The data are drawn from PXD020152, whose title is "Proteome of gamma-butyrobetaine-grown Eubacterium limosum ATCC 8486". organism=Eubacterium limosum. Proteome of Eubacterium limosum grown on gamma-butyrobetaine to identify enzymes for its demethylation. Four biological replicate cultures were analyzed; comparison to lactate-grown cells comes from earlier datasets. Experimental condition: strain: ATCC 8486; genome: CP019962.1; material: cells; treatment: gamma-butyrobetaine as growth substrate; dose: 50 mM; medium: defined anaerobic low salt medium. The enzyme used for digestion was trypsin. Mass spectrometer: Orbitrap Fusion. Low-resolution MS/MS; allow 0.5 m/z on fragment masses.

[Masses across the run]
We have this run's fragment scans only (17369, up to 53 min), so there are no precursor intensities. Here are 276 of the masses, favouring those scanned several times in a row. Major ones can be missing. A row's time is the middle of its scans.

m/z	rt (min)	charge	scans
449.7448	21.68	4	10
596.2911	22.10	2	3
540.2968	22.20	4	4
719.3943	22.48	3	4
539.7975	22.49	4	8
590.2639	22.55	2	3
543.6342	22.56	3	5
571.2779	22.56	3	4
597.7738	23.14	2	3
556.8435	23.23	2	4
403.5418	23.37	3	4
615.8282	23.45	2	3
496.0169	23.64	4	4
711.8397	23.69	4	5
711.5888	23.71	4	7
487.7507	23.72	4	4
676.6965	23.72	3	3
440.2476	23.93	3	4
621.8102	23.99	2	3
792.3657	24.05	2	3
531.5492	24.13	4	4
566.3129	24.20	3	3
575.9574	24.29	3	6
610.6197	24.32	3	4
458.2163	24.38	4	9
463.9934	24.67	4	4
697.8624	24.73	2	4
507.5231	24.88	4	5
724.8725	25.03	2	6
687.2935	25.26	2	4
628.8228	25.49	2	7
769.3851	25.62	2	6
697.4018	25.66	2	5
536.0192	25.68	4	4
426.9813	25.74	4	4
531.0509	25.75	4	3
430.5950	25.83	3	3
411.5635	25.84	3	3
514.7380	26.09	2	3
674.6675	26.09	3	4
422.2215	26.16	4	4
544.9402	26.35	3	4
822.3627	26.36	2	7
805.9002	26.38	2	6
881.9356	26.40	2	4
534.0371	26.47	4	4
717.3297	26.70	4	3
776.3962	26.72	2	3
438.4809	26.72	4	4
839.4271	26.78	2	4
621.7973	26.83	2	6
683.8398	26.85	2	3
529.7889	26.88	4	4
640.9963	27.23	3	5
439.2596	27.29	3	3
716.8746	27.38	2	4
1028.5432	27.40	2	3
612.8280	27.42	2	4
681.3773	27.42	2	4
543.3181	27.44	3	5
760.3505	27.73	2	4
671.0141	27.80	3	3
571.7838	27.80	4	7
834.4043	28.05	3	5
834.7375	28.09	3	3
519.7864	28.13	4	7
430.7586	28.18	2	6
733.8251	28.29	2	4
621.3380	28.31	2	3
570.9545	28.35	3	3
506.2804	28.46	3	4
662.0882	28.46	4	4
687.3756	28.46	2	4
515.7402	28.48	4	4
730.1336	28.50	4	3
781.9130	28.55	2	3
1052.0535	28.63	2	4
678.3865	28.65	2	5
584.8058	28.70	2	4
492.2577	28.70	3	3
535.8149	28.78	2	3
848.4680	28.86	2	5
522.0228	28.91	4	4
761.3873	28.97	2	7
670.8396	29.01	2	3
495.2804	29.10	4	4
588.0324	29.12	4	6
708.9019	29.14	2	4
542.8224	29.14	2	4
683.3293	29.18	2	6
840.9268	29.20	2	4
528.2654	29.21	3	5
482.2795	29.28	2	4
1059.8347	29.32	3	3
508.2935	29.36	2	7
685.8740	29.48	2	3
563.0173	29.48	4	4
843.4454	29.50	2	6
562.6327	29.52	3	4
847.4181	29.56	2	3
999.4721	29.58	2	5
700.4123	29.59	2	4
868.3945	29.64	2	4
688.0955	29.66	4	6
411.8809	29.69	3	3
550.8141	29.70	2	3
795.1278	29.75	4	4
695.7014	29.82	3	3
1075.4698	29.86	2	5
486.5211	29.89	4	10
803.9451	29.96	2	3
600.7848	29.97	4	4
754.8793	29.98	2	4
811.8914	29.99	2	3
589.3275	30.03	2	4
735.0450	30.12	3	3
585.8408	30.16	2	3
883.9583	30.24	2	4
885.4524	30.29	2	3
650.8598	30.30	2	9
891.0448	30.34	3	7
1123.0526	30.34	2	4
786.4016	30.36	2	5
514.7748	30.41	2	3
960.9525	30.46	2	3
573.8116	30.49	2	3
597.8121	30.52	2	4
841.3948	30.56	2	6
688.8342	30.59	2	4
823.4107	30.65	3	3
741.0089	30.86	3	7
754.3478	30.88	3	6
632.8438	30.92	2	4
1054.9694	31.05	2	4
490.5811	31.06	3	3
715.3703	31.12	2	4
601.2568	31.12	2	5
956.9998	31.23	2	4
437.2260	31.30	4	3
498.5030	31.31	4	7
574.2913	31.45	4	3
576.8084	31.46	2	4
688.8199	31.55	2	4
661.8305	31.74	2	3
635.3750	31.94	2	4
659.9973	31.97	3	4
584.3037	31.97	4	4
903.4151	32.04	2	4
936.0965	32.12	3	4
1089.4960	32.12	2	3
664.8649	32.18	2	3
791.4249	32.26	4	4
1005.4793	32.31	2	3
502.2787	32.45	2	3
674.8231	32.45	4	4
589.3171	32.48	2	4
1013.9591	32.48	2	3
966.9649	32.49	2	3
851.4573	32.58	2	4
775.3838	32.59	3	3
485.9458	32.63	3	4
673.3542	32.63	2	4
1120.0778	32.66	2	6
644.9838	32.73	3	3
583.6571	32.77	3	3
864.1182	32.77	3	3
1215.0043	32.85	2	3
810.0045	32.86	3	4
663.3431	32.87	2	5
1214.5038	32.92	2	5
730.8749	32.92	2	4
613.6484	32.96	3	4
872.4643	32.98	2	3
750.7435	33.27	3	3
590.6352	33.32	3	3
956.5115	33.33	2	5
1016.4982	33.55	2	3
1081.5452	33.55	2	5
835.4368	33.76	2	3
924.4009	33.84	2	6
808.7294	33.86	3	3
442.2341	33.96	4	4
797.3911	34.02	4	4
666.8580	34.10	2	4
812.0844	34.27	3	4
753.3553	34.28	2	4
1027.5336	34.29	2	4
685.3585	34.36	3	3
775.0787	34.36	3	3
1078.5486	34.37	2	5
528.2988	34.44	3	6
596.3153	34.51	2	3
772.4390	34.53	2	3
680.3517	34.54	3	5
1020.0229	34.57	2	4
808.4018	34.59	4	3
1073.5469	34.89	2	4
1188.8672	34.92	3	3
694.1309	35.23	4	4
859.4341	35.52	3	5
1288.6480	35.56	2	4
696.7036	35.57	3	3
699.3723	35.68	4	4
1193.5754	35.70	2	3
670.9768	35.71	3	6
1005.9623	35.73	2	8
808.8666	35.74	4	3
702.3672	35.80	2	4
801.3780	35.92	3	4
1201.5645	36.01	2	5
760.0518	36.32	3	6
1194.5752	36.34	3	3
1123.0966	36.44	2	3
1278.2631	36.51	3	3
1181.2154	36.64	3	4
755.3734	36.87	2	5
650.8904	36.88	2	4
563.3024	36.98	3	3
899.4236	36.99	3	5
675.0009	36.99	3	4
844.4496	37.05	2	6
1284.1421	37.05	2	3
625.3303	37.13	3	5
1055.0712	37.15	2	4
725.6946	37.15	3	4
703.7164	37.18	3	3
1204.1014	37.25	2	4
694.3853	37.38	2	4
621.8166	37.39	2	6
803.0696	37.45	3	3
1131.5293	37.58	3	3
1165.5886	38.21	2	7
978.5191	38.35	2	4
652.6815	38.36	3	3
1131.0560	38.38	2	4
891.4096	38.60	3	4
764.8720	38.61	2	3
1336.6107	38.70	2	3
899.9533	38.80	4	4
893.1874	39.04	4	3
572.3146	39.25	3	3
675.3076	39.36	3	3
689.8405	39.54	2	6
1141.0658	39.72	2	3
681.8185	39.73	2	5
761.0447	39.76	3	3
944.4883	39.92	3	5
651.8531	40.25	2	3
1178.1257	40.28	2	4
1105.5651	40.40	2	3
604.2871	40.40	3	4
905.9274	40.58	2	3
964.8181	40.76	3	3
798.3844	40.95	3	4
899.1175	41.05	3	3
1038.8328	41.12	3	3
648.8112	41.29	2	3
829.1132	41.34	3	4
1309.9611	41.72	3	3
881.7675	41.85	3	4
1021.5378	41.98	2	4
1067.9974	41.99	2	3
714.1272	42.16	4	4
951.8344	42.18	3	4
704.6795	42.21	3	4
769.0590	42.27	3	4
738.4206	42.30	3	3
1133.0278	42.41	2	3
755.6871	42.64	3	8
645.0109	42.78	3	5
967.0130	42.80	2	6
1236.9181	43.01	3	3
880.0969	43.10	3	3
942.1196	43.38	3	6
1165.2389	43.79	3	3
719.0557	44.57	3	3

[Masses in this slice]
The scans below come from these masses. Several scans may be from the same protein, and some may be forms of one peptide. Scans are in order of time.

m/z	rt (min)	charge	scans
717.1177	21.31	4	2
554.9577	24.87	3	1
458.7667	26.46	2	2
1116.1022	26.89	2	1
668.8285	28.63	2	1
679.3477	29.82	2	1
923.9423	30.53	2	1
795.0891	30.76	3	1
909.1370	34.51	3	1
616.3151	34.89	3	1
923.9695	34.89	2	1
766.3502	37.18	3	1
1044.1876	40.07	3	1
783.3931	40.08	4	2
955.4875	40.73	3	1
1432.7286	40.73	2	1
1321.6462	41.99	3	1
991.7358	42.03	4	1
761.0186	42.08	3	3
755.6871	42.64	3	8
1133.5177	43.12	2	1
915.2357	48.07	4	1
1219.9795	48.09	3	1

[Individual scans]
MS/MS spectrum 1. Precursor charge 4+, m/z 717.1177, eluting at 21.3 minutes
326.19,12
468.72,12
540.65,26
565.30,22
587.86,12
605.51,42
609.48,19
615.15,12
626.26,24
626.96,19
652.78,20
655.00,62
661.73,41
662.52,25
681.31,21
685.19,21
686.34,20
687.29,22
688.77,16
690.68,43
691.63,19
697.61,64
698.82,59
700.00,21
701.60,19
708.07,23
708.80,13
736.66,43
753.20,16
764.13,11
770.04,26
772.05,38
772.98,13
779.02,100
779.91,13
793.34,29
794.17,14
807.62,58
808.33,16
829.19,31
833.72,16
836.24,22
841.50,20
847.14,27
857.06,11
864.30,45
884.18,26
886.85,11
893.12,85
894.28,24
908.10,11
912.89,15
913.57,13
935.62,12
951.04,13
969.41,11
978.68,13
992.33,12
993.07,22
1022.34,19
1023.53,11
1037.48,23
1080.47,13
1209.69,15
Candidate: ILVPMINEGIEVYAAGTASAADIDTAMK as its M+1 isotope - 90%
Protein: 3-hydroxybutyryl-CoA dehydrogenase (B2M23_01185, A0AAC9QR95)
Peak labels:
b3	326.19
y5	565.30
b11 2+	605.51
b12 2+	655.00
y14 2+	661.73
y15 2+	697.61
b14 2+	772.05
y16 2+	779.02
y7	793.34
y7 isotope	794.17
b15 2+	807.62
b16 2+	836.24
y8	864.30
y18 2+	893.12
y10	1022.34
y10 isotope	1023.53
b10	1080.47
b11	1209.69

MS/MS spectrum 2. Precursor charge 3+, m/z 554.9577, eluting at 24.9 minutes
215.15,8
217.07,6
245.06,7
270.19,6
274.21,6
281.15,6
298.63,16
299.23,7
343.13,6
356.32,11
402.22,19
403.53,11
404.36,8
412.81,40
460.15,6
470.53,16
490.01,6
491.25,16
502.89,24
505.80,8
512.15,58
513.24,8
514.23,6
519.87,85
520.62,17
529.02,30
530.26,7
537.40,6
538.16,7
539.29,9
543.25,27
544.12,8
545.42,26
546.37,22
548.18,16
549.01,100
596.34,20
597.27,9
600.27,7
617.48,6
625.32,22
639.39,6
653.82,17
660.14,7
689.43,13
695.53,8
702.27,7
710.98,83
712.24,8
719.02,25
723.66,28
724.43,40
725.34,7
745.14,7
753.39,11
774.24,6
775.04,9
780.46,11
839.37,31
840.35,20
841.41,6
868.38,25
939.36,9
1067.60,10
Candidate: ERPEIVDLDGHQVR - 50% / ERPELVDLDGHQVR - 50%
Leucine and isoleucine cannot be told apart here.
Protein: ABC transporter ATP-binding protein (B2M23_13690, A0AAC9QVK7)
Peak labels for the first candidate:
y4 2+	270.19
y2	274.21
y5 2+	298.63
y6 2+	356.32
y3	402.22
y7 2+	412.81
y8 2+	470.53
b4 or y13 3+	512.15
y9 2+	519.87
y4	539.29
precursor-H2O 3+	549.01
y5	596.34
y5 isotope	597.27
b5	625.32
y12 2+	689.43
b12 2+	695.53
b6	724.43
b6 isotope	725.34
b13 2+	745.14
b7	839.37
b7 isotope	840.35
y8	939.36
b9	1067.60

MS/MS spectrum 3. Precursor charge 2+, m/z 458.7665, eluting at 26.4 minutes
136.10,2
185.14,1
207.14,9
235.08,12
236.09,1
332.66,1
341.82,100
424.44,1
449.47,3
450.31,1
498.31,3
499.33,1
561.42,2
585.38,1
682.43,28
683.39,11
Candidate: YAPSPLLR - 90%
Protein: 3-hydroxybutyryl-CoA dehydrogenase (B2M23_01185, A0AAC9QR95)
Peak labels:
a2	207.14
b2	235.08
y6 2+	341.82
y6	682.43
y6 isotope	683.39

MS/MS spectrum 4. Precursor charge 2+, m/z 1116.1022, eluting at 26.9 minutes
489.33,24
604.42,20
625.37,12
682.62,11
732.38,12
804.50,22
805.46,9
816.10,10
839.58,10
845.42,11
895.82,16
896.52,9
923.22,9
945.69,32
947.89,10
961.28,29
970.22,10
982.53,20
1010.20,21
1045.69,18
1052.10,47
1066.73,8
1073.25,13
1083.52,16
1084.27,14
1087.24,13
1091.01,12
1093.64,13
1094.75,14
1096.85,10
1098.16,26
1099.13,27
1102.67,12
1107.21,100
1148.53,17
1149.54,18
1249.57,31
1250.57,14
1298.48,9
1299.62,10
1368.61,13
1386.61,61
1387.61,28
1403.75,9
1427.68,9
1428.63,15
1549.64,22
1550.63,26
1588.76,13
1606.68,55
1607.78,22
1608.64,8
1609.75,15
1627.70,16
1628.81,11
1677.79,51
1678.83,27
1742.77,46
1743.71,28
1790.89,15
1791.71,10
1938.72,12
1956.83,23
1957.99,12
Candidate: LVEVIAGYHTSQETVDTIKK - 99%
Protein: 3-hydroxybutyryl-CoA dehydrogenase (B2M23_01185, A0AAC9QR95)
Peak labels:
y4	489.33
y5	604.42
b6	625.37
y7	804.50
y7 isotope	805.46
y15 2+	839.58
b8	845.42
y16 2+	895.82
y17 2+	945.69
b9	982.53
y18 2+	1010.20
b10	1083.52
precursor-H2O 2+	1107.21
y10	1148.53
y11	1249.57
y11 isotope	1250.57
b12	1298.48
y12-H2O	1368.61
y12	1386.61
y12 isotope	1387.61
b13	1427.68
y13	1549.64
y13 isotope	1550.63
y14-H2O	1588.76
y14	1606.68
y14 isotope	1607.78
b15-H2O	1609.75
b15	1627.70
b15 isotope	1628.81
y15	1677.79
y15 isotope	1678.83
b16	1742.77
b16 isotope	1743.71
y16	1790.89
y16 isotope	1791.71
b18	1956.83
b18 isotope	1957.99

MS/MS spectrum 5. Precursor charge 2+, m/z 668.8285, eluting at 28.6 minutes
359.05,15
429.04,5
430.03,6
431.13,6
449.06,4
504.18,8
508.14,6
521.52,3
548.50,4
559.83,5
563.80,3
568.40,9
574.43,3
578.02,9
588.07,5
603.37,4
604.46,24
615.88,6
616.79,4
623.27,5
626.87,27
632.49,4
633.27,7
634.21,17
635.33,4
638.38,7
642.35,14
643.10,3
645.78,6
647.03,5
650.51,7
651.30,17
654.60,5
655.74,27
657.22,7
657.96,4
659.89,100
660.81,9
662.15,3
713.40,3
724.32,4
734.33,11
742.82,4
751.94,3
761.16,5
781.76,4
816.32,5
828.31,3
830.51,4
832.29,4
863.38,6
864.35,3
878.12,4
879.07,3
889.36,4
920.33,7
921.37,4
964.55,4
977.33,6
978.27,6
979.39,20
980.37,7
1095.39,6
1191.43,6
Candidate: QIMTEMVEVEK - 99%
Protein: Signal recognition particle receptor FtsY (ftsY, A0AAC9W3V3)
Peak labels:
y4	504.18
precursor-H2O 2+	659.89
y6 or b6	734.33
b7-NH3	816.32
y7	863.38
y7 isotope	864.35
y8	964.55
y9	1095.39

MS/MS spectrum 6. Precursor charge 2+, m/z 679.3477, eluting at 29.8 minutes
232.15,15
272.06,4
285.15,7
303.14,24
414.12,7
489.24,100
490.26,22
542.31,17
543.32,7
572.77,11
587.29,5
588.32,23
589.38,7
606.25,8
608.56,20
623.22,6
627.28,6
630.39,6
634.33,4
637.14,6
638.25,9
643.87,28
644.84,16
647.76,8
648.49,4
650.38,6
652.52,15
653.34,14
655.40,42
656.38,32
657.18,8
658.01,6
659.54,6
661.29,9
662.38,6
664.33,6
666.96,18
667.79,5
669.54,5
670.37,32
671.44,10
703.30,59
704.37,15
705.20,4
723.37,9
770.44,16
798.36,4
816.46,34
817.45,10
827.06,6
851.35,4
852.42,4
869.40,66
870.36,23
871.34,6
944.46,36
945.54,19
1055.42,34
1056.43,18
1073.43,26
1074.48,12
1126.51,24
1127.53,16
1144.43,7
Candidate: AAAAEQLDVWAGR - 99%
Protein: Signal recognition particle receptor FtsY (ftsY, A0AAC9W3V3)
Peak labels:
y2	232.15
y3	303.14
b5	414.12
y4	489.24
y4 isotope	490.26
b6	542.31
b6 isotope	543.32
y10 2+	572.77
y5	588.32
y5 isotope	589.38
y11 2+	608.56
a7	627.28
b7-NH3	638.25
y12 2+	643.87
b7	655.40
precursor-H2O 2+	670.37
y6	703.30
y6 isotope	704.37
b8	770.44
y7-H2O	798.36
y7	816.46
y7 isotope	817.45
b9-H2O	851.35
b9	869.40
b9 isotope	870.36
y8	944.46
y8 isotope	945.54
b10	1055.42
y9	1073.43
y9 isotope	1074.48
b11	1126.51
y10	1144.43

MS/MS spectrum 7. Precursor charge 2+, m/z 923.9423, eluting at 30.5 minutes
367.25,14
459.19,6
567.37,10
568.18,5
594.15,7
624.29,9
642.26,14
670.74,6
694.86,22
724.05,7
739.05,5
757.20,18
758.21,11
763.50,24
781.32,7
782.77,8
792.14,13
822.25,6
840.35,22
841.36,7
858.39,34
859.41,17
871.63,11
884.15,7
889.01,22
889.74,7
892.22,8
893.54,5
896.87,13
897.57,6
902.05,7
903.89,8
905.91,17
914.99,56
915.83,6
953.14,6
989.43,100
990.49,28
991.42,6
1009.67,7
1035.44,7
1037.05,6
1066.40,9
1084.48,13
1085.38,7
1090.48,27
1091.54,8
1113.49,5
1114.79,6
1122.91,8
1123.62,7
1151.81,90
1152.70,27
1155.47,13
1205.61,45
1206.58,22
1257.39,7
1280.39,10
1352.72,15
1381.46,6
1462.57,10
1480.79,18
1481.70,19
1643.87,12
Candidate: TYTEFDTPEPVTVYGK - 99%
Protein: dTDP-4-dehydrorhamnose reductase (B2M23_08355, A0AAC9QTT4)
Peak labels:
y3	367.25
y5	567.37
b5-H2O	624.29
b5	642.26
b6	757.20
b6 isotope	758.21
y7	763.50
y14 2+	792.14
b7-H2O	840.35
b7	858.39
b7 isotope	859.41
precursor-H2O 2+	914.99
y9	989.43
y9 isotope	990.49
b9-H2O	1066.40
b9	1084.48
b9 isotope	1085.38
y10	1090.48
y10 isotope	1091.54
y11	1205.61
y11 isotope	1206.58
y12	1352.72
b13	1480.79
y13	1481.70
b14	1643.87

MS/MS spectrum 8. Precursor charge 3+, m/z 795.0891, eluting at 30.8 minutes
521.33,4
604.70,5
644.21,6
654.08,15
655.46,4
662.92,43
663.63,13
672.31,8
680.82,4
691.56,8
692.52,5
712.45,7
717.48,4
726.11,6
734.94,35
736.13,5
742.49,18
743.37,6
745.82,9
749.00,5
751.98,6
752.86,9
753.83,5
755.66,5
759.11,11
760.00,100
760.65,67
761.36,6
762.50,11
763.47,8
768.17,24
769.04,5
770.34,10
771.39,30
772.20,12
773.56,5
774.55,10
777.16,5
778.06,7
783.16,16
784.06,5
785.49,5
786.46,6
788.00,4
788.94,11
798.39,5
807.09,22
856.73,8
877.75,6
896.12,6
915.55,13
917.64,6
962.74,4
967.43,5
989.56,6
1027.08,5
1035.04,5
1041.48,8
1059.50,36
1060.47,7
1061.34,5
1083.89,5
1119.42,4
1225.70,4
Candidate: KGEPFLVPNDQVGSPTSAVELAK - 99%
Protein: dTDP-4-dehydrorhamnose reductase (B2M23_08355, A0AAC9QTT4)
Peak labels:
b12 2+	662.92
b6	672.31
y7	717.48
b14 2+	734.94
b7	771.39
b7 isotope	772.20
b15-H2O 2+	774.55
b15 2+	783.16
y16 2+	807.09
y17 2+	856.73
y9	915.55
y20 2+	1035.04
y11	1059.50
y11 isotope	1060.47
b11	1225.70

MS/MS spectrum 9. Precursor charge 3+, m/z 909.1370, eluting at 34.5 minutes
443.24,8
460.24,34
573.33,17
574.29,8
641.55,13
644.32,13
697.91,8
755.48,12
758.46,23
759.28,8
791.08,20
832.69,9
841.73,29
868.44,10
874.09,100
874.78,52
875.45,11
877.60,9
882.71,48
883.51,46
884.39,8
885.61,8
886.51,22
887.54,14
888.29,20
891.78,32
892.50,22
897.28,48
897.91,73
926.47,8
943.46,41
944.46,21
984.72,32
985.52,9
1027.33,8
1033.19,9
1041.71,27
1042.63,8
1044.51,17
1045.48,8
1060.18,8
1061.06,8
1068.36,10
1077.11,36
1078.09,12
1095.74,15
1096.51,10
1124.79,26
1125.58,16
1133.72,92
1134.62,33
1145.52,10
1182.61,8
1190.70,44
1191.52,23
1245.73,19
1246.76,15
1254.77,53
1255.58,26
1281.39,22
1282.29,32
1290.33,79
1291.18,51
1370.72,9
Candidate: EGQGFSVHNLLVLDATTGQNALNQAK - 99%
Protein: Signal recognition particle receptor FtsY (ftsY, A0AAC9W3V3)
Peak labels:
y4-NH3	443.24
y4	460.24
y5	573.33
y5 isotope	574.29
b12 2+	641.55
y6	644.32
b13 2+	697.91
b14 2+	755.48
y7	758.46
y7 isotope	759.28
b15 2+	791.08
b16 2+	841.73
y8-H2O	868.44
y8	886.51
y8 isotope	887.54
b17 2+	891.78
y9-NH3	926.47
y9	943.46
y9 isotope	944.46
b19 2+	984.72
b20 2+	1041.71
y10	1044.51
y10 isotope	1045.48
b21 2+	1077.11
b22-H2O 2+	1124.79
b22 2+	1133.72
y11	1145.52
b11	1182.61
b23 2+	1190.70
b24-H2O 2+	1245.73
b24 2+	1254.77
b25 2+	1290.33

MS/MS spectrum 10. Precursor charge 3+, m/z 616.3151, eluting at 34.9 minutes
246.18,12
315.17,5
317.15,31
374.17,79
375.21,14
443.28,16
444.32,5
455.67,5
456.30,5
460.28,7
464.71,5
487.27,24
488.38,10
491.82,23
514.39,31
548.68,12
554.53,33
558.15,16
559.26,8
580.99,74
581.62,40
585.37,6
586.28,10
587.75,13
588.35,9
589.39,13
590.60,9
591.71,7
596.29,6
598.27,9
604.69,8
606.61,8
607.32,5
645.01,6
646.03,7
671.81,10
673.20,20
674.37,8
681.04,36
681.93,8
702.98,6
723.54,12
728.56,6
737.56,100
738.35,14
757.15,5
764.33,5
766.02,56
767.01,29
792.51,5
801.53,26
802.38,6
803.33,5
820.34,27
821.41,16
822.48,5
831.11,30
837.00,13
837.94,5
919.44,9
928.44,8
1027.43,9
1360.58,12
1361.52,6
Candidate: SVQGADPSSVVFDAIGAAR - 99%
Protein: Signal recognition particle receptor FtsY (ftsY, A0AAC9W3V3)
Peak labels:
y2	246.18
b3	315.17
y3	317.15
y4	374.17
y4 isotope	375.21
b5	443.28
b5 isotope	444.32
b10-H2O 2+	455.67
y9 2+	460.28
b10 2+	464.71
y5	487.27
y5 isotope	488.38
b11 2+	514.39
b6	558.15
b12 2+ or y12-H2O 2+	587.75
b14-H2O 2+	671.81
y7	673.20
y7 isotope	674.37
b14 2+	681.04
y14 2+	702.98
b15 2+	737.56
b16 2+	766.02
b17-H2O 2+	792.51
b17 2+	801.53
y8	820.34
y8 isotope	821.41
y17 2+	831.11
b18 2+	837.00
y9	919.44
b10	928.44
b11	1027.43
b14	1360.58
b14 isotope	1361.52

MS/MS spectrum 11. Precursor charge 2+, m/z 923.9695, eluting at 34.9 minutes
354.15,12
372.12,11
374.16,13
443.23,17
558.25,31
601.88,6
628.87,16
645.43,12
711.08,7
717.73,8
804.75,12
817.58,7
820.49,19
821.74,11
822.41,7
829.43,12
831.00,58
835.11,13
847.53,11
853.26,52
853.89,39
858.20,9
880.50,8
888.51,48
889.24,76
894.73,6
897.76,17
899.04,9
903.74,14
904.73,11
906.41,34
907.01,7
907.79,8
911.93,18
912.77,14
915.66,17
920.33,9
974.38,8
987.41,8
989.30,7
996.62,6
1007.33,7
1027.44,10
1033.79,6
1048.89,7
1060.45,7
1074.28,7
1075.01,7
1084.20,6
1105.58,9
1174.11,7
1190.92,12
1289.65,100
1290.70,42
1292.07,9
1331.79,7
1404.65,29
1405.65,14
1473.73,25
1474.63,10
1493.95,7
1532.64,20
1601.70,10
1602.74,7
The same neutral mass as scan 10, in a different charge state and at about the same time. The peaks in common include that scan's b5, b11, y4, y8 and y17 2+.
Candidate: SVQGADPSSVVFDAIGAAR - 99%
Protein: Signal recognition particle receptor FtsY (ftsY, A0AAC9W3V3)
Peak labels:
b4-H2O	354.15
b4	372.12
y4	374.16
b5	443.23
b6 or y6	558.25
y13 2+	645.43
y8	820.49
b9	829.43
y17 2+	831.00
y18 2+	880.50
b11	1027.44
y11	1105.58
y13	1289.65
y13 isotope	1290.70
y14	1404.65
y14 isotope	1405.65
b15	1473.73
b15 isotope	1474.63
y16	1532.64
b17	1601.70
b17 isotope	1602.74

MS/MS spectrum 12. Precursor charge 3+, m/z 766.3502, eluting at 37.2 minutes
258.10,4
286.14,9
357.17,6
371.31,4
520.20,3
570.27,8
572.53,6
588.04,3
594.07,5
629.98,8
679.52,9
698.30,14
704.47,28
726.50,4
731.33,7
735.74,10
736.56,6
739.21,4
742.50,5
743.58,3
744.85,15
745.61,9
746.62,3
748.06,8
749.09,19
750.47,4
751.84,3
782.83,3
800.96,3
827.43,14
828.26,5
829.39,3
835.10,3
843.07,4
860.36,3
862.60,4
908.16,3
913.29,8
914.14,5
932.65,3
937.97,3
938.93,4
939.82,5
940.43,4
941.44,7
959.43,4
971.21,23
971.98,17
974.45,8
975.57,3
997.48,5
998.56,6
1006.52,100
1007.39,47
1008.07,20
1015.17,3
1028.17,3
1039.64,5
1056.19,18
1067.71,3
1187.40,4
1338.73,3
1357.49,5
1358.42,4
Candidate: DAVADC(+57.02)DLVVEAVLEQM(+15.99)EM(+15.99)K - 99%
Protein: 3-hydroxybutyryl-CoA dehydrogenase (B2M23_01185, A0AAC9QR95)
Peak labels:
a3	258.10
b3	286.14
b4	357.17
y4	570.27
b12 2+	629.98
b13 2+	679.52
y5	698.30
b14 2+	735.74
y6	827.43
y6 isotope	828.26
b8	860.36
y15 2+	913.29
b17 2+	937.97
y7	940.43
b9-H2O	941.44
b9	959.43
y16 2+	971.21
y17 2+	1006.52
y8	1039.64
y18 2+	1056.19
b11	1187.40
y11	1338.73

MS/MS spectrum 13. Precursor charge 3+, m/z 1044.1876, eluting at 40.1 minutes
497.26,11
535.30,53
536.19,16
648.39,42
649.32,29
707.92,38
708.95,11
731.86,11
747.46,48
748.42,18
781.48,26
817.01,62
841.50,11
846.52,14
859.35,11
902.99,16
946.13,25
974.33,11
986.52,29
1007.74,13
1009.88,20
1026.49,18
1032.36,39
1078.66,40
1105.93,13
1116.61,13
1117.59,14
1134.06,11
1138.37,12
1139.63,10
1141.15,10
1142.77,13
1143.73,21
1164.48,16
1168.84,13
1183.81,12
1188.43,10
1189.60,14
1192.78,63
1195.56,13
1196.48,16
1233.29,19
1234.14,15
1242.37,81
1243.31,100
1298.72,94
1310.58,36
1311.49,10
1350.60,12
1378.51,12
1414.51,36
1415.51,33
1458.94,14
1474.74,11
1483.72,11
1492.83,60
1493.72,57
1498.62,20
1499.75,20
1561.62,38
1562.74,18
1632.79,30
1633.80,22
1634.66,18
Candidate: VGVIGAGTM(+15.99)GSGIAQVFASTDGYEVVLC(+57.02)DIK - 90%
Protein: 3-hydroxybutyryl-CoA dehydrogenase (B2M23_01185, A0AAC9QR95)
Peak labels:
b6	497.26
y4	535.30
y4 isotope	536.19
y5	648.39
b16 2+	707.92
y6	747.46
y6 isotope	748.42
b17 2+	781.48
b18 2+	817.01
y7	846.52
b10	859.35
b23 2+	1078.66
b13	1116.61
b24-H2O 2+	1134.06
y9	1138.37
b25-H2O 2+	1183.81
b25 2+	1192.78
y10	1195.56
b26-H2O 2+	1233.29
b26 2+	1242.37
b27 2+	1298.72
y11	1310.58
y11 isotope	1311.49
b28 2+	1378.51
b16	1414.51
b16 isotope	1415.51
b30-H2O 2+	1483.72
b30 2+	1492.83
y13	1498.62
y13 isotope	1499.75
b17	1561.62
b17 isotope	1562.74
b18	1632.79
b18 isotope	1633.80

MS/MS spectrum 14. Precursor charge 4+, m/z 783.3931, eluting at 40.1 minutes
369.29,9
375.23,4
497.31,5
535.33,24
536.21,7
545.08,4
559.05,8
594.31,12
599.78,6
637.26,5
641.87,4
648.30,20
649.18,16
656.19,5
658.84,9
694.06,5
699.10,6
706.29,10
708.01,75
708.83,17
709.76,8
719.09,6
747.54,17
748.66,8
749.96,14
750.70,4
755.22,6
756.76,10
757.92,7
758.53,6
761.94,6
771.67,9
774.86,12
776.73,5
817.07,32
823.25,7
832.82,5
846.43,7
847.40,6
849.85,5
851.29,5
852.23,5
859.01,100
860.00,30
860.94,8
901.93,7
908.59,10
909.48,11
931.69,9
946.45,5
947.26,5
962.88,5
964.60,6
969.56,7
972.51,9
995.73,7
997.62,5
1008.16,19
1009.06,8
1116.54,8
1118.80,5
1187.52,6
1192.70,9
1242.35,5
The same neutral mass as scan 13, in a different charge state and at about the same time. Shared peaks include scan 13's b16 2+, b18 2+, b25 2+, b26 2+, y4, y5, y6 and y7.
Candidate: VGVIGAGTM(+15.99)GSGIAQVFASTDGYEVVLC(+57.02)DIK - 99%
Protein: 3-hydroxybutyryl-CoA dehydrogenase (B2M23_01185, A0AAC9QR95)
Peak labels:
b4	369.29
y3	375.23
b6	497.31
y4	535.33
y4 isotope	536.21
b14 2+	594.31
y5	648.30
b15 2+	658.84
y12 2+	706.29
b16 2+	708.01
y6	747.54
y6 isotope	748.66
y13 2+	749.96
b18 2+	817.07
y7	846.43
y15 2+	859.01
y16 2+	908.59
b11	946.45
y17 2+	972.51
y18 2+	1008.16
b13	1116.54
b14	1187.52
b25 2+	1192.70
b26 2+	1242.35

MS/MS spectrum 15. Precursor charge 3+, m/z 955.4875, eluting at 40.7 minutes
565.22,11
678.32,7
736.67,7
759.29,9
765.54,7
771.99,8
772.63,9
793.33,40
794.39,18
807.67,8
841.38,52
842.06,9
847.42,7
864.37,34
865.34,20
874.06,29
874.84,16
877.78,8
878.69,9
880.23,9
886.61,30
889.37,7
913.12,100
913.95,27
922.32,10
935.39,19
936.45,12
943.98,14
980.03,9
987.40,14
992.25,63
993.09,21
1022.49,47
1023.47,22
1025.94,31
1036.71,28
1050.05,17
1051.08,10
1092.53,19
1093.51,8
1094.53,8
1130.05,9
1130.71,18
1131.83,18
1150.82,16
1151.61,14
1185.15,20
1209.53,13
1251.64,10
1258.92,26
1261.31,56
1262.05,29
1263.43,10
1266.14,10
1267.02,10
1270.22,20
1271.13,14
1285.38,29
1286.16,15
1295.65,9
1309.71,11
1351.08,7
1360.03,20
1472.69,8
Candidate: ILVPMINEGIEVYAAGTASAADIDTAMK - 90%
Protein: 3-hydroxybutyryl-CoA dehydrogenase (B2M23_01185, A0AAC9QR95)
Peak labels:
y5	565.22
y6	678.32
b13 2+	736.67
b14 2+	771.99
y7	793.33
y7 isotope	794.39
b15 2+	807.67
y8-NH3	847.42
y8	864.37
y8 isotope	865.34
b17 2+	886.61
b18-H2O 2+	913.12
b18 2+	922.32
y9	935.39
y9 isotope	936.45
b20-H2O 2+	992.25
y10	1022.49
y10 isotope	1023.47
b21 2+	1036.71
b23 2+	1150.82
b11	1209.53
y13	1251.64
b25 2+	1258.92
y25-H2O 2+	1261.31
y25 2+	1270.22
b27 2+	1360.03

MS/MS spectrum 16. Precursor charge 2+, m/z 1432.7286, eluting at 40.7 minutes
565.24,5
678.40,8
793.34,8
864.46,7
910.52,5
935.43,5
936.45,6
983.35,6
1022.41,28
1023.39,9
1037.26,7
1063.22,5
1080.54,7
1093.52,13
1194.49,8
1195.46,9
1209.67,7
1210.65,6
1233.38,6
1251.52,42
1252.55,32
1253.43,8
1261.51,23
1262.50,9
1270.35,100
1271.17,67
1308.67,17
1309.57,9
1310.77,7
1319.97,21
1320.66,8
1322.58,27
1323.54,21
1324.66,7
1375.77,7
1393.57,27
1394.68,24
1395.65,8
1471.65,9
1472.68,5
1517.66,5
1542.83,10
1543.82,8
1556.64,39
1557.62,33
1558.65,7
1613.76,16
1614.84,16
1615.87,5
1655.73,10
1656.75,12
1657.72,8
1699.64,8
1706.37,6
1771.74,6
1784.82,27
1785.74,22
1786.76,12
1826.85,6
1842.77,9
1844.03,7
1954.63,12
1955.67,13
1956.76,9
The same neutral mass as scan 15, in a different charge state and at about the same time. The peaks in common include scan 15's y5, y6, y7, y8, y9, y10, y13 and y25 2+.
Candidate: ILVPMINEGIEVYAAGTASAADIDTAMK - 99%
Protein: 3-hydroxybutyryl-CoA dehydrogenase (B2M23_01185, A0AAC9QR95)
Peak labels:
y5	565.24
y6	678.40
y7	793.34
y8	864.46
b8	910.52
y9	935.43
y10	1022.41
y10 isotope	1023.39
b10	1080.54
y11	1093.52
y12	1194.49
b11	1209.67
b11 isotope	1210.65
y13	1251.52
y13 isotope	1252.55
y25 2+	1270.35
b12	1308.67
b12 isotope	1309.57
y14	1322.58
y14 isotope	1323.54
y15	1393.57
y15 isotope	1394.68
b13	1471.65
b13 isotope	1472.68
b14	1542.83
b14 isotope	1543.82
y16	1556.64
y16 isotope	1557.62
b15	1613.76
b15 isotope	1614.84
y17	1655.73
y17 isotope	1656.75
b17	1771.74
y18	1784.82
y18 isotope	1785.74
b18	1842.77

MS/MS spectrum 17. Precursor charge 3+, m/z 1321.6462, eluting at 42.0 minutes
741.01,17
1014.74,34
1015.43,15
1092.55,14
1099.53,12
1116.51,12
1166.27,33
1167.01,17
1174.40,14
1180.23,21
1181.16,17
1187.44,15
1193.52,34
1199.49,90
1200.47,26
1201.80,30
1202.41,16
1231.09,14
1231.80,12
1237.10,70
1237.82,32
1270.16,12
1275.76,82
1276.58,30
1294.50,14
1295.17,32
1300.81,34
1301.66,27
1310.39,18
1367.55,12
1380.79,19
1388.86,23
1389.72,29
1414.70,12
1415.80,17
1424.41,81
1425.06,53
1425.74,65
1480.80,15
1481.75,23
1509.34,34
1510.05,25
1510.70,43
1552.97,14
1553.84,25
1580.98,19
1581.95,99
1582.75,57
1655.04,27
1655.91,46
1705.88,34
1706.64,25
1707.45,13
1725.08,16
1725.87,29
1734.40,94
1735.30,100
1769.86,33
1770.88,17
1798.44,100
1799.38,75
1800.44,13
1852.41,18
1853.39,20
Compared with scan 14, the neutral mass is about 832.37 Da heavier. The peaks in common include scan 14's b13 and b14. Shifted by that mass, divided by the ion's charge: that scan's y4 to 1367.55 (y12 here), y13 2+ to 1166.27 (y21 2+ here), y17 2+ to 1388.86 (y25 2+ here), y18 2+ to 1424.41 (y26 2+ here).
Candidate: VGVIGAGTM(+15.99)GSGIAQVFASTDGYEVVLC(+57.02)DIKQEFADGGK - 90%
Protein: 3-hydroxybutyryl-CoA dehydrogenase (B2M23_01185, A0AAC9QR95)
Peak labels:
y13 2+	741.01
y18 2+	1014.74
y10	1092.55
b13	1116.51
y21 2+	1166.27
y34 3+	1180.23
b14	1187.44
y22 2+	1201.80
y12	1367.55
y25 2+	1388.86
b16	1414.70
y26 2+	1424.41
y13 or y27 2+	1480.80
y28 2+	1509.34
y29 2+	1552.97
y31 2+	1655.04

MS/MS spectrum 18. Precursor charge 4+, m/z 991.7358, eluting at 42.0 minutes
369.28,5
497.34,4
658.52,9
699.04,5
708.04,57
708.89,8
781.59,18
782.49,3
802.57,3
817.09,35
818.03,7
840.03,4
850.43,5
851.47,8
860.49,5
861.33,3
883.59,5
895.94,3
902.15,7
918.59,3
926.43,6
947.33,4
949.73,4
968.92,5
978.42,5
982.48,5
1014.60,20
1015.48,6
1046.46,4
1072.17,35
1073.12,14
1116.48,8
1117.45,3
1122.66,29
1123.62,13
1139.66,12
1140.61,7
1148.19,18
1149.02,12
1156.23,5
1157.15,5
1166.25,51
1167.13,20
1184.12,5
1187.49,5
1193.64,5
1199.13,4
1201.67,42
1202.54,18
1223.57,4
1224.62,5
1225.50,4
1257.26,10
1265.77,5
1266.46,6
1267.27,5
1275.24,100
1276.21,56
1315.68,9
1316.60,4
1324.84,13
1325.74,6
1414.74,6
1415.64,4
Candidate: VGVIGAGTM(+15.99)GSGIAQVFASTDGYEVVLC(+57.02)DIKQEFADGGK as its M+1 isotope - 90%
Protein: 3-hydroxybutyryl-CoA dehydrogenase (B2M23_01185, A0AAC9QR95)
Peak labels:
b4	369.28
b6	497.34
b15 2+	658.52
b16 2+	708.04
b17 2+ or y14-H2O 2+	781.59
b9	802.57
b18 2+	817.09
y15 2+	840.03
y8	851.47
b19 2+	860.49
y18 2+	1014.60
y19 2+	1072.17
b13	1116.48
b13 isotope	1117.45
y20 2+	1122.66
y21 2+	1166.25
b14	1187.49
y22 2+	1201.67
y23 2+	1275.24
b15	1315.68
b15 isotope	1316.60
y24 2+	1324.84
b16	1414.74
b16 isotope	1415.64

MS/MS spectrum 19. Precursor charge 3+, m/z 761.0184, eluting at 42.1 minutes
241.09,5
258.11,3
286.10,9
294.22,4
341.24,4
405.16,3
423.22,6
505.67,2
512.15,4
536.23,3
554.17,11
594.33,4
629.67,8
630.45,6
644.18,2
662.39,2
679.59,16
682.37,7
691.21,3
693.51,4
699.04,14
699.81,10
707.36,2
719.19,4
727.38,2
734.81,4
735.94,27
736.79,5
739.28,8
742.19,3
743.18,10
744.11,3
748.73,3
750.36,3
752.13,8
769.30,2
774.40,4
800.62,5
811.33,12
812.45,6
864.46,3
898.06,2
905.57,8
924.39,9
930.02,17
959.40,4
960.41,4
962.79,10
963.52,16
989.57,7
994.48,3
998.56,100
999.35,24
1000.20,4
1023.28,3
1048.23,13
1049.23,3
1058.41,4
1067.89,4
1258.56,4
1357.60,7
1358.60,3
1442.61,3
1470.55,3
Compared with scan 12, the neutral mass is about 16.00 Da lighter. Recurring here: that scan's b3, b9, b12 2+, b13 2+ and b14 2+. Shifted by that mass, divided by the ion's charge: that scan's b17 2+ to 930.02, y4 to 554.17, y5 to 682.37, y6 to 811.33, y7 to 924.39.
Candidate: DAVADC(+57.02)DLVVEAVLEQMEM(+15.99)K - 99%
Protein: 3-hydroxybutyryl-CoA dehydrogenase (B2M23_01185, A0AAC9QR95)
Peak labels:
a3	258.11
b3	286.10
y2	294.22
y3-H2O	405.16
y3	423.22
y4-H2O	536.23
y4	554.17
b11 2+	594.33
b12 2+	629.67
b13 2+	679.59
y5	682.37
b14 2+	735.94
y6	811.33
y6 isotope	812.45
b16 2+	864.46
y15 2+	905.57
y7	924.39
b17 2+	930.02
b9	959.40
y16 2+	962.79
b18 2+	994.48
y17 2+	998.56
y18 2+	1048.23
b10	1058.41
b19 2+	1067.89
b12	1258.56
b13	1357.60
b13 isotope	1358.60
b14	1470.55

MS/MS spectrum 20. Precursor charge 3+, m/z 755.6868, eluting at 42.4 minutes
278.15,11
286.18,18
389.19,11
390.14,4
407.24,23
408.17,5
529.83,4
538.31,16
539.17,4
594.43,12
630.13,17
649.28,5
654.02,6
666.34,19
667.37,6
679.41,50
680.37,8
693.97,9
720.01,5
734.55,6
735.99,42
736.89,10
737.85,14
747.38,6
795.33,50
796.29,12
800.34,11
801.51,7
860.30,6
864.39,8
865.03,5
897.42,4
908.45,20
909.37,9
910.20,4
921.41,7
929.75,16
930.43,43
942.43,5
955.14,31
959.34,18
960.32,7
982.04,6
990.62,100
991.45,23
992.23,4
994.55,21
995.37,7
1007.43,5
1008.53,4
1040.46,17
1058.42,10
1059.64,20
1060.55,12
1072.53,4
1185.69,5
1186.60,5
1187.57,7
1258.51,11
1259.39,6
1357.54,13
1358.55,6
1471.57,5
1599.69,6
Relative to scan 19, this peptide measures about 15.99 Da lighter. The peaks in common include that scan's b12, b12 2+, b13, b13 2+, b14 2+, b16 2+, b17 2+ and b18 2+. Moved by the same mass: that scan's y2 to 278.15, y3 to 407.24, y4 to 538.31, y5 to 666.34, y6 to 795.33.
Candidate: DAVADC(+57.02)DLVVEAVLEQMEMK - 99%
Protein: 3-hydroxybutyryl-CoA dehydrogenase (B2M23_01185, A0AAC9QR95)
Peak labels:
y2	278.15
b3	286.18
y3-H2O	389.19
y3	407.24
y3 isotope	408.17
b10 2+	529.83
y4	538.31
y4 isotope	539.17
b11 2+	594.43
b12 2+	630.13
y5-NH3	649.28
y11 2+	654.02
y5	666.34
y5 isotope	667.37
b13 2+	679.41
b14 2+	735.99
b7	747.38
y6	795.33
y6 isotope	796.29
b15 2+	800.34
b8	860.30
b16 2+	864.39
y15 2+	897.42
y7	908.45
y7 isotope	909.37
b17 2+	929.75
y16 2+	955.14
b9	959.34
b9 isotope	960.32
y17 2+	990.62
b18 2+	994.55
y8	1007.43
b10-H2O or y18 2+	1040.46
b10	1058.42
b11	1187.57
b12	1258.51
b12 isotope	1259.39
b13	1357.54
b13 isotope	1358.55
b15	1599.69

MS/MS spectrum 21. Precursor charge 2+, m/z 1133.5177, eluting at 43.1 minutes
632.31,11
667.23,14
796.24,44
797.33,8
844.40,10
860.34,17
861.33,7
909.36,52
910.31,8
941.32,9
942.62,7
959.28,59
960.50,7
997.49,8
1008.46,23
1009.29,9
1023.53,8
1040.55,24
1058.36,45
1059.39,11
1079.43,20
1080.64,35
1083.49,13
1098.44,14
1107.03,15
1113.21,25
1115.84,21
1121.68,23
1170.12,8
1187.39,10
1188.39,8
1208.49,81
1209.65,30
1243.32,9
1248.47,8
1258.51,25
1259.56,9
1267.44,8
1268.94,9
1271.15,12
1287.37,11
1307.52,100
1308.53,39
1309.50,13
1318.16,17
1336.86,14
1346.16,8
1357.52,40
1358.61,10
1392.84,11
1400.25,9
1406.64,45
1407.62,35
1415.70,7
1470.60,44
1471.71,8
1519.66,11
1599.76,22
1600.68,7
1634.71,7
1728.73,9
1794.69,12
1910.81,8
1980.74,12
Against scan 20, the neutral mass is about 0.98 Da heavier. Shared peaks include that scan's b8, b9, b10, b11, b12, b13 and b15.
Candidate: DAVADC(+57.02)DLVVEAVLEQ(+0.98)MEMK - 95%
Protein: 3-hydroxybutyryl-CoA dehydrogenase (B2M23_01185, A0AAC9QR95)
Peak labels:
b6	632.31
y5	667.23
y6	796.24
y6 isotope	797.33
b8	860.34
b8 isotope	861.33
y7	909.36
y7 isotope	910.31
b9-H2O	941.32
b9	959.28
y8	1008.46
y8 isotope	1009.29
y18 2+ or b10-H2O	1040.55
b10	1058.36
b10 isotope	1059.39
y9	1079.43
b11	1187.39
b11 isotope	1188.39
y10	1208.49
y10 isotope	1209.65
b12	1258.51
b12 isotope	1259.56
y11	1307.52
y11 isotope	1308.53
b13	1357.52
b13 isotope	1358.61
y12	1406.64
y12 isotope	1407.62
b14	1470.60
b14 isotope	1471.71
y13	1519.66
b15	1599.76
b15 isotope	1600.68
y14	1634.71
b16	1728.73
y15	1794.69
y17	1980.74

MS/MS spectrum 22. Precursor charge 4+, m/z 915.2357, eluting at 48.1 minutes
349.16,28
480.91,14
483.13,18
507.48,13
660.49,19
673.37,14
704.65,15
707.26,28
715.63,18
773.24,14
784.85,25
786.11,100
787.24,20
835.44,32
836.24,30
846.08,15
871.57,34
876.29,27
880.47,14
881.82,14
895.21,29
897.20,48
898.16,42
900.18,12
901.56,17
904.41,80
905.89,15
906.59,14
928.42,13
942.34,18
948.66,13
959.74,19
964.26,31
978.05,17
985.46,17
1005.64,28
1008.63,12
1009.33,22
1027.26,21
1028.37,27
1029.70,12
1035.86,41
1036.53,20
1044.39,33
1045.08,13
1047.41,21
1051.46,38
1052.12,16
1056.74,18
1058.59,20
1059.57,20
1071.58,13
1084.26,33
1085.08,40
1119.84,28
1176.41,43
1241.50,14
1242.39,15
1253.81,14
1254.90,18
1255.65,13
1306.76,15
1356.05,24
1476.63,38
Candidate: LGANHPMGPLALGDLIGLDVVLAIMEVLQAETGSDK - 90%
Protein: 3-hydroxybutyryl-CoA dehydrogenase (B2M23_01185, A0AAC9QR95)
Peak labels:
y3	349.16
y7	707.26
b16 2+	786.11
y8	835.44
b19 2+	928.42
y9	948.66
y18 2+	959.74
b20 2+	978.05
y20 2+	1044.39
y10	1047.41
b22 2+	1084.26
b23 2+	1119.84
y11 or b24 2+	1176.41
b27 2+	1356.05
b29 2+	1476.63

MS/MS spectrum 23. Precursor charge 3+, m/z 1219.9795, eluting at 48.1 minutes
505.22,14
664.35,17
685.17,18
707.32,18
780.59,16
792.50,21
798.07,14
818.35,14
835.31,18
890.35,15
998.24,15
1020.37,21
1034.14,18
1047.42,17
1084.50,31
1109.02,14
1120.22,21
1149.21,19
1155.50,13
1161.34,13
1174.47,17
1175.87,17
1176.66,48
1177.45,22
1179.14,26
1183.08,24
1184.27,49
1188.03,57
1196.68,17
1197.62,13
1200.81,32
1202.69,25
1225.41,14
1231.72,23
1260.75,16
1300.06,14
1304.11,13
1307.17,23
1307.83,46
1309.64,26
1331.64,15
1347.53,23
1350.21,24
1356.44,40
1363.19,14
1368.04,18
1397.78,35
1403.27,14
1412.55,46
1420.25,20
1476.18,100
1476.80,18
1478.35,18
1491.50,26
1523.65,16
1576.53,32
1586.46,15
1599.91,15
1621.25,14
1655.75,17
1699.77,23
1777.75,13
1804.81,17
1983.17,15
The same neutral mass as scan 22, at another charge and at about the same time. The peaks in common include scan 22's b22 2+, b29 2+, y7, y8 and y10.
Candidate: LGANHPMGPLALGDLIGLDVVLAIMEVLQAETGSDK - 90%
Protein: 3-hydroxybutyryl-CoA dehydrogenase (B2M23_01185, A0AAC9QR95)
Peak labels:
y7	707.32
y8-NH3	818.35
y8	835.31
y10	1047.42
b22 2+	1084.50
b12-NH3	1155.50
y11	1176.66
y25 2+	1300.06
y12	1307.83
b28-H2O 2+	1403.27
b28 2+	1412.55
b29 2+	1476.18
y14	1491.50
b31 2+	1576.53
b33 2+	1655.75

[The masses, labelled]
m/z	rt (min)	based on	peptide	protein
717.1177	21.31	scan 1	ILVPMINEGIEVYAAGTASAADIDTAMK as its M+1 isotope	3-hydroxybutyryl-CoA dehydrogenase (A0AAC9QR95)
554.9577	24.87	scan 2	ERPEIVDLDGHQVR (I or L uncertain)	ABC transporter ATP-binding protein (A0AAC9QVK7)
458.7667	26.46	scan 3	YAPSPLLR	3-hydroxybutyryl-CoA dehydrogenase (A0AAC9QR95)
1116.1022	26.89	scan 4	LVEVIAGYHTSQETVDTIKK	3-hydroxybutyryl-CoA dehydrogenase (A0AAC9QR95)
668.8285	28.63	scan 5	QIMTEMVEVEK	ftsY
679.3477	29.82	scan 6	AAAAEQLDVWAGR	ftsY
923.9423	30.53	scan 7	TYTEFDTPEPVTVYGK	dTDP-4-dehydrorhamnose reductase (A0AAC9QTT4)
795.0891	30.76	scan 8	KGEPFLVPNDQVGSPTSAVELAK	dTDP-4-dehydrorhamnose reductase (A0AAC9QTT4)
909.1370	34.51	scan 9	EGQGFSVHNLLVLDATTGQNALNQAK	ftsY
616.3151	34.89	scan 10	SVQGADPSSVVFDAIGAAR	ftsY
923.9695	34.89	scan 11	SVQGADPSSVVFDAIGAAR	ftsY
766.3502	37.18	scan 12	DAVADC(+57.02)DLVVEAVLEQM(+15.99)EM(+15.99)K	3-hydroxybutyryl-CoA dehydrogenase (A0AAC9QR95)
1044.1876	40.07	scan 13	VGVIGAGTM(+15.99)GSGIAQVFASTDGYEVVLC(+57.02)DIK	3-hydroxybutyryl-CoA dehydrogenase (A0AAC9QR95)
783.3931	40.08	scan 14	VGVIGAGTM(+15.99)GSGIAQVFASTDGYEVVLC(+57.02)DIK	3-hydroxybutyryl-CoA dehydrogenase (A0AAC9QR95)
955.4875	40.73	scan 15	ILVPMINEGIEVYAAGTASAADIDTAMK	3-hydroxybutyryl-CoA dehydrogenase (A0AAC9QR95)
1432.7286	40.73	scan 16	ILVPMINEGIEVYAAGTASAADIDTAMK	3-hydroxybutyryl-CoA dehydrogenase (A0AAC9QR95)
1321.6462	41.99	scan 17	VGVIGAGTM(+15.99)GSGIAQVFASTDGYEVVLC(+57.02)DIKQEFADGGK	3-hydroxybutyryl-CoA dehydrogenase (A0AAC9QR95)
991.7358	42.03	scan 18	VGVIGAGTM(+15.99)GSGIAQVFASTDGYEVVLC(+57.02)DIKQEFADGGK as its M+1 isotope	3-hydroxybutyryl-CoA dehydrogenase (A0AAC9QR95)
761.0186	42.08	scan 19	DAVADC(+57.02)DLVVEAVLEQMEM(+15.99)K	3-hydroxybutyryl-CoA dehydrogenase (A0AAC9QR95)
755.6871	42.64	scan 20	DAVADC(+57.02)DLVVEAVLEQMEMK	3-hydroxybutyryl-CoA dehydrogenase (A0AAC9QR95)
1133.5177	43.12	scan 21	DAVADC(+57.02)DLVVEAVLEQ(+0.98)MEMK	3-hydroxybutyryl-CoA dehydrogenase (A0AAC9QR95)
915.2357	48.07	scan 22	LGANHPMGPLALGDLIGLDVVLAIMEVLQAETGSDK	3-hydroxybutyryl-CoA dehydrogenase (A0AAC9QR95)
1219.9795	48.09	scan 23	LGANHPMGPLALGDLIGLDVVLAIMEVLQAETGSDK	3-hydroxybutyryl-CoA dehydrogenase (A0AAC9QR95)

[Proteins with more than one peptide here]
- Scans 1, 3, 4, 12, 13, 14, 15, 16, 17, 18, 19, 20, 21, 22 and 23: 7 peptides of 3-hydroxybutyryl-CoA dehydrogenase (B2M23_01185, A0AAC9QR95). These scans cover residues 3-41, 75-94, 145-164 and 187-258 of its 279 residues.
- Scans 5, 6, 9, 10 and 11: 4 peptides of Signal recognition particle receptor FtsY (ftsY, A0AAC9W3V3). These scans cover residues 84-94, 141-153, 161-179 and 214-239 of its 311 residues.
- Scans 7 and 8: 2 peptides of dTDP-4-dehydrorhamnose reductase (B2M23_08355, A0AAC9QTT4). These scans cover residues 115-130 and 172-194 of its 297 residues.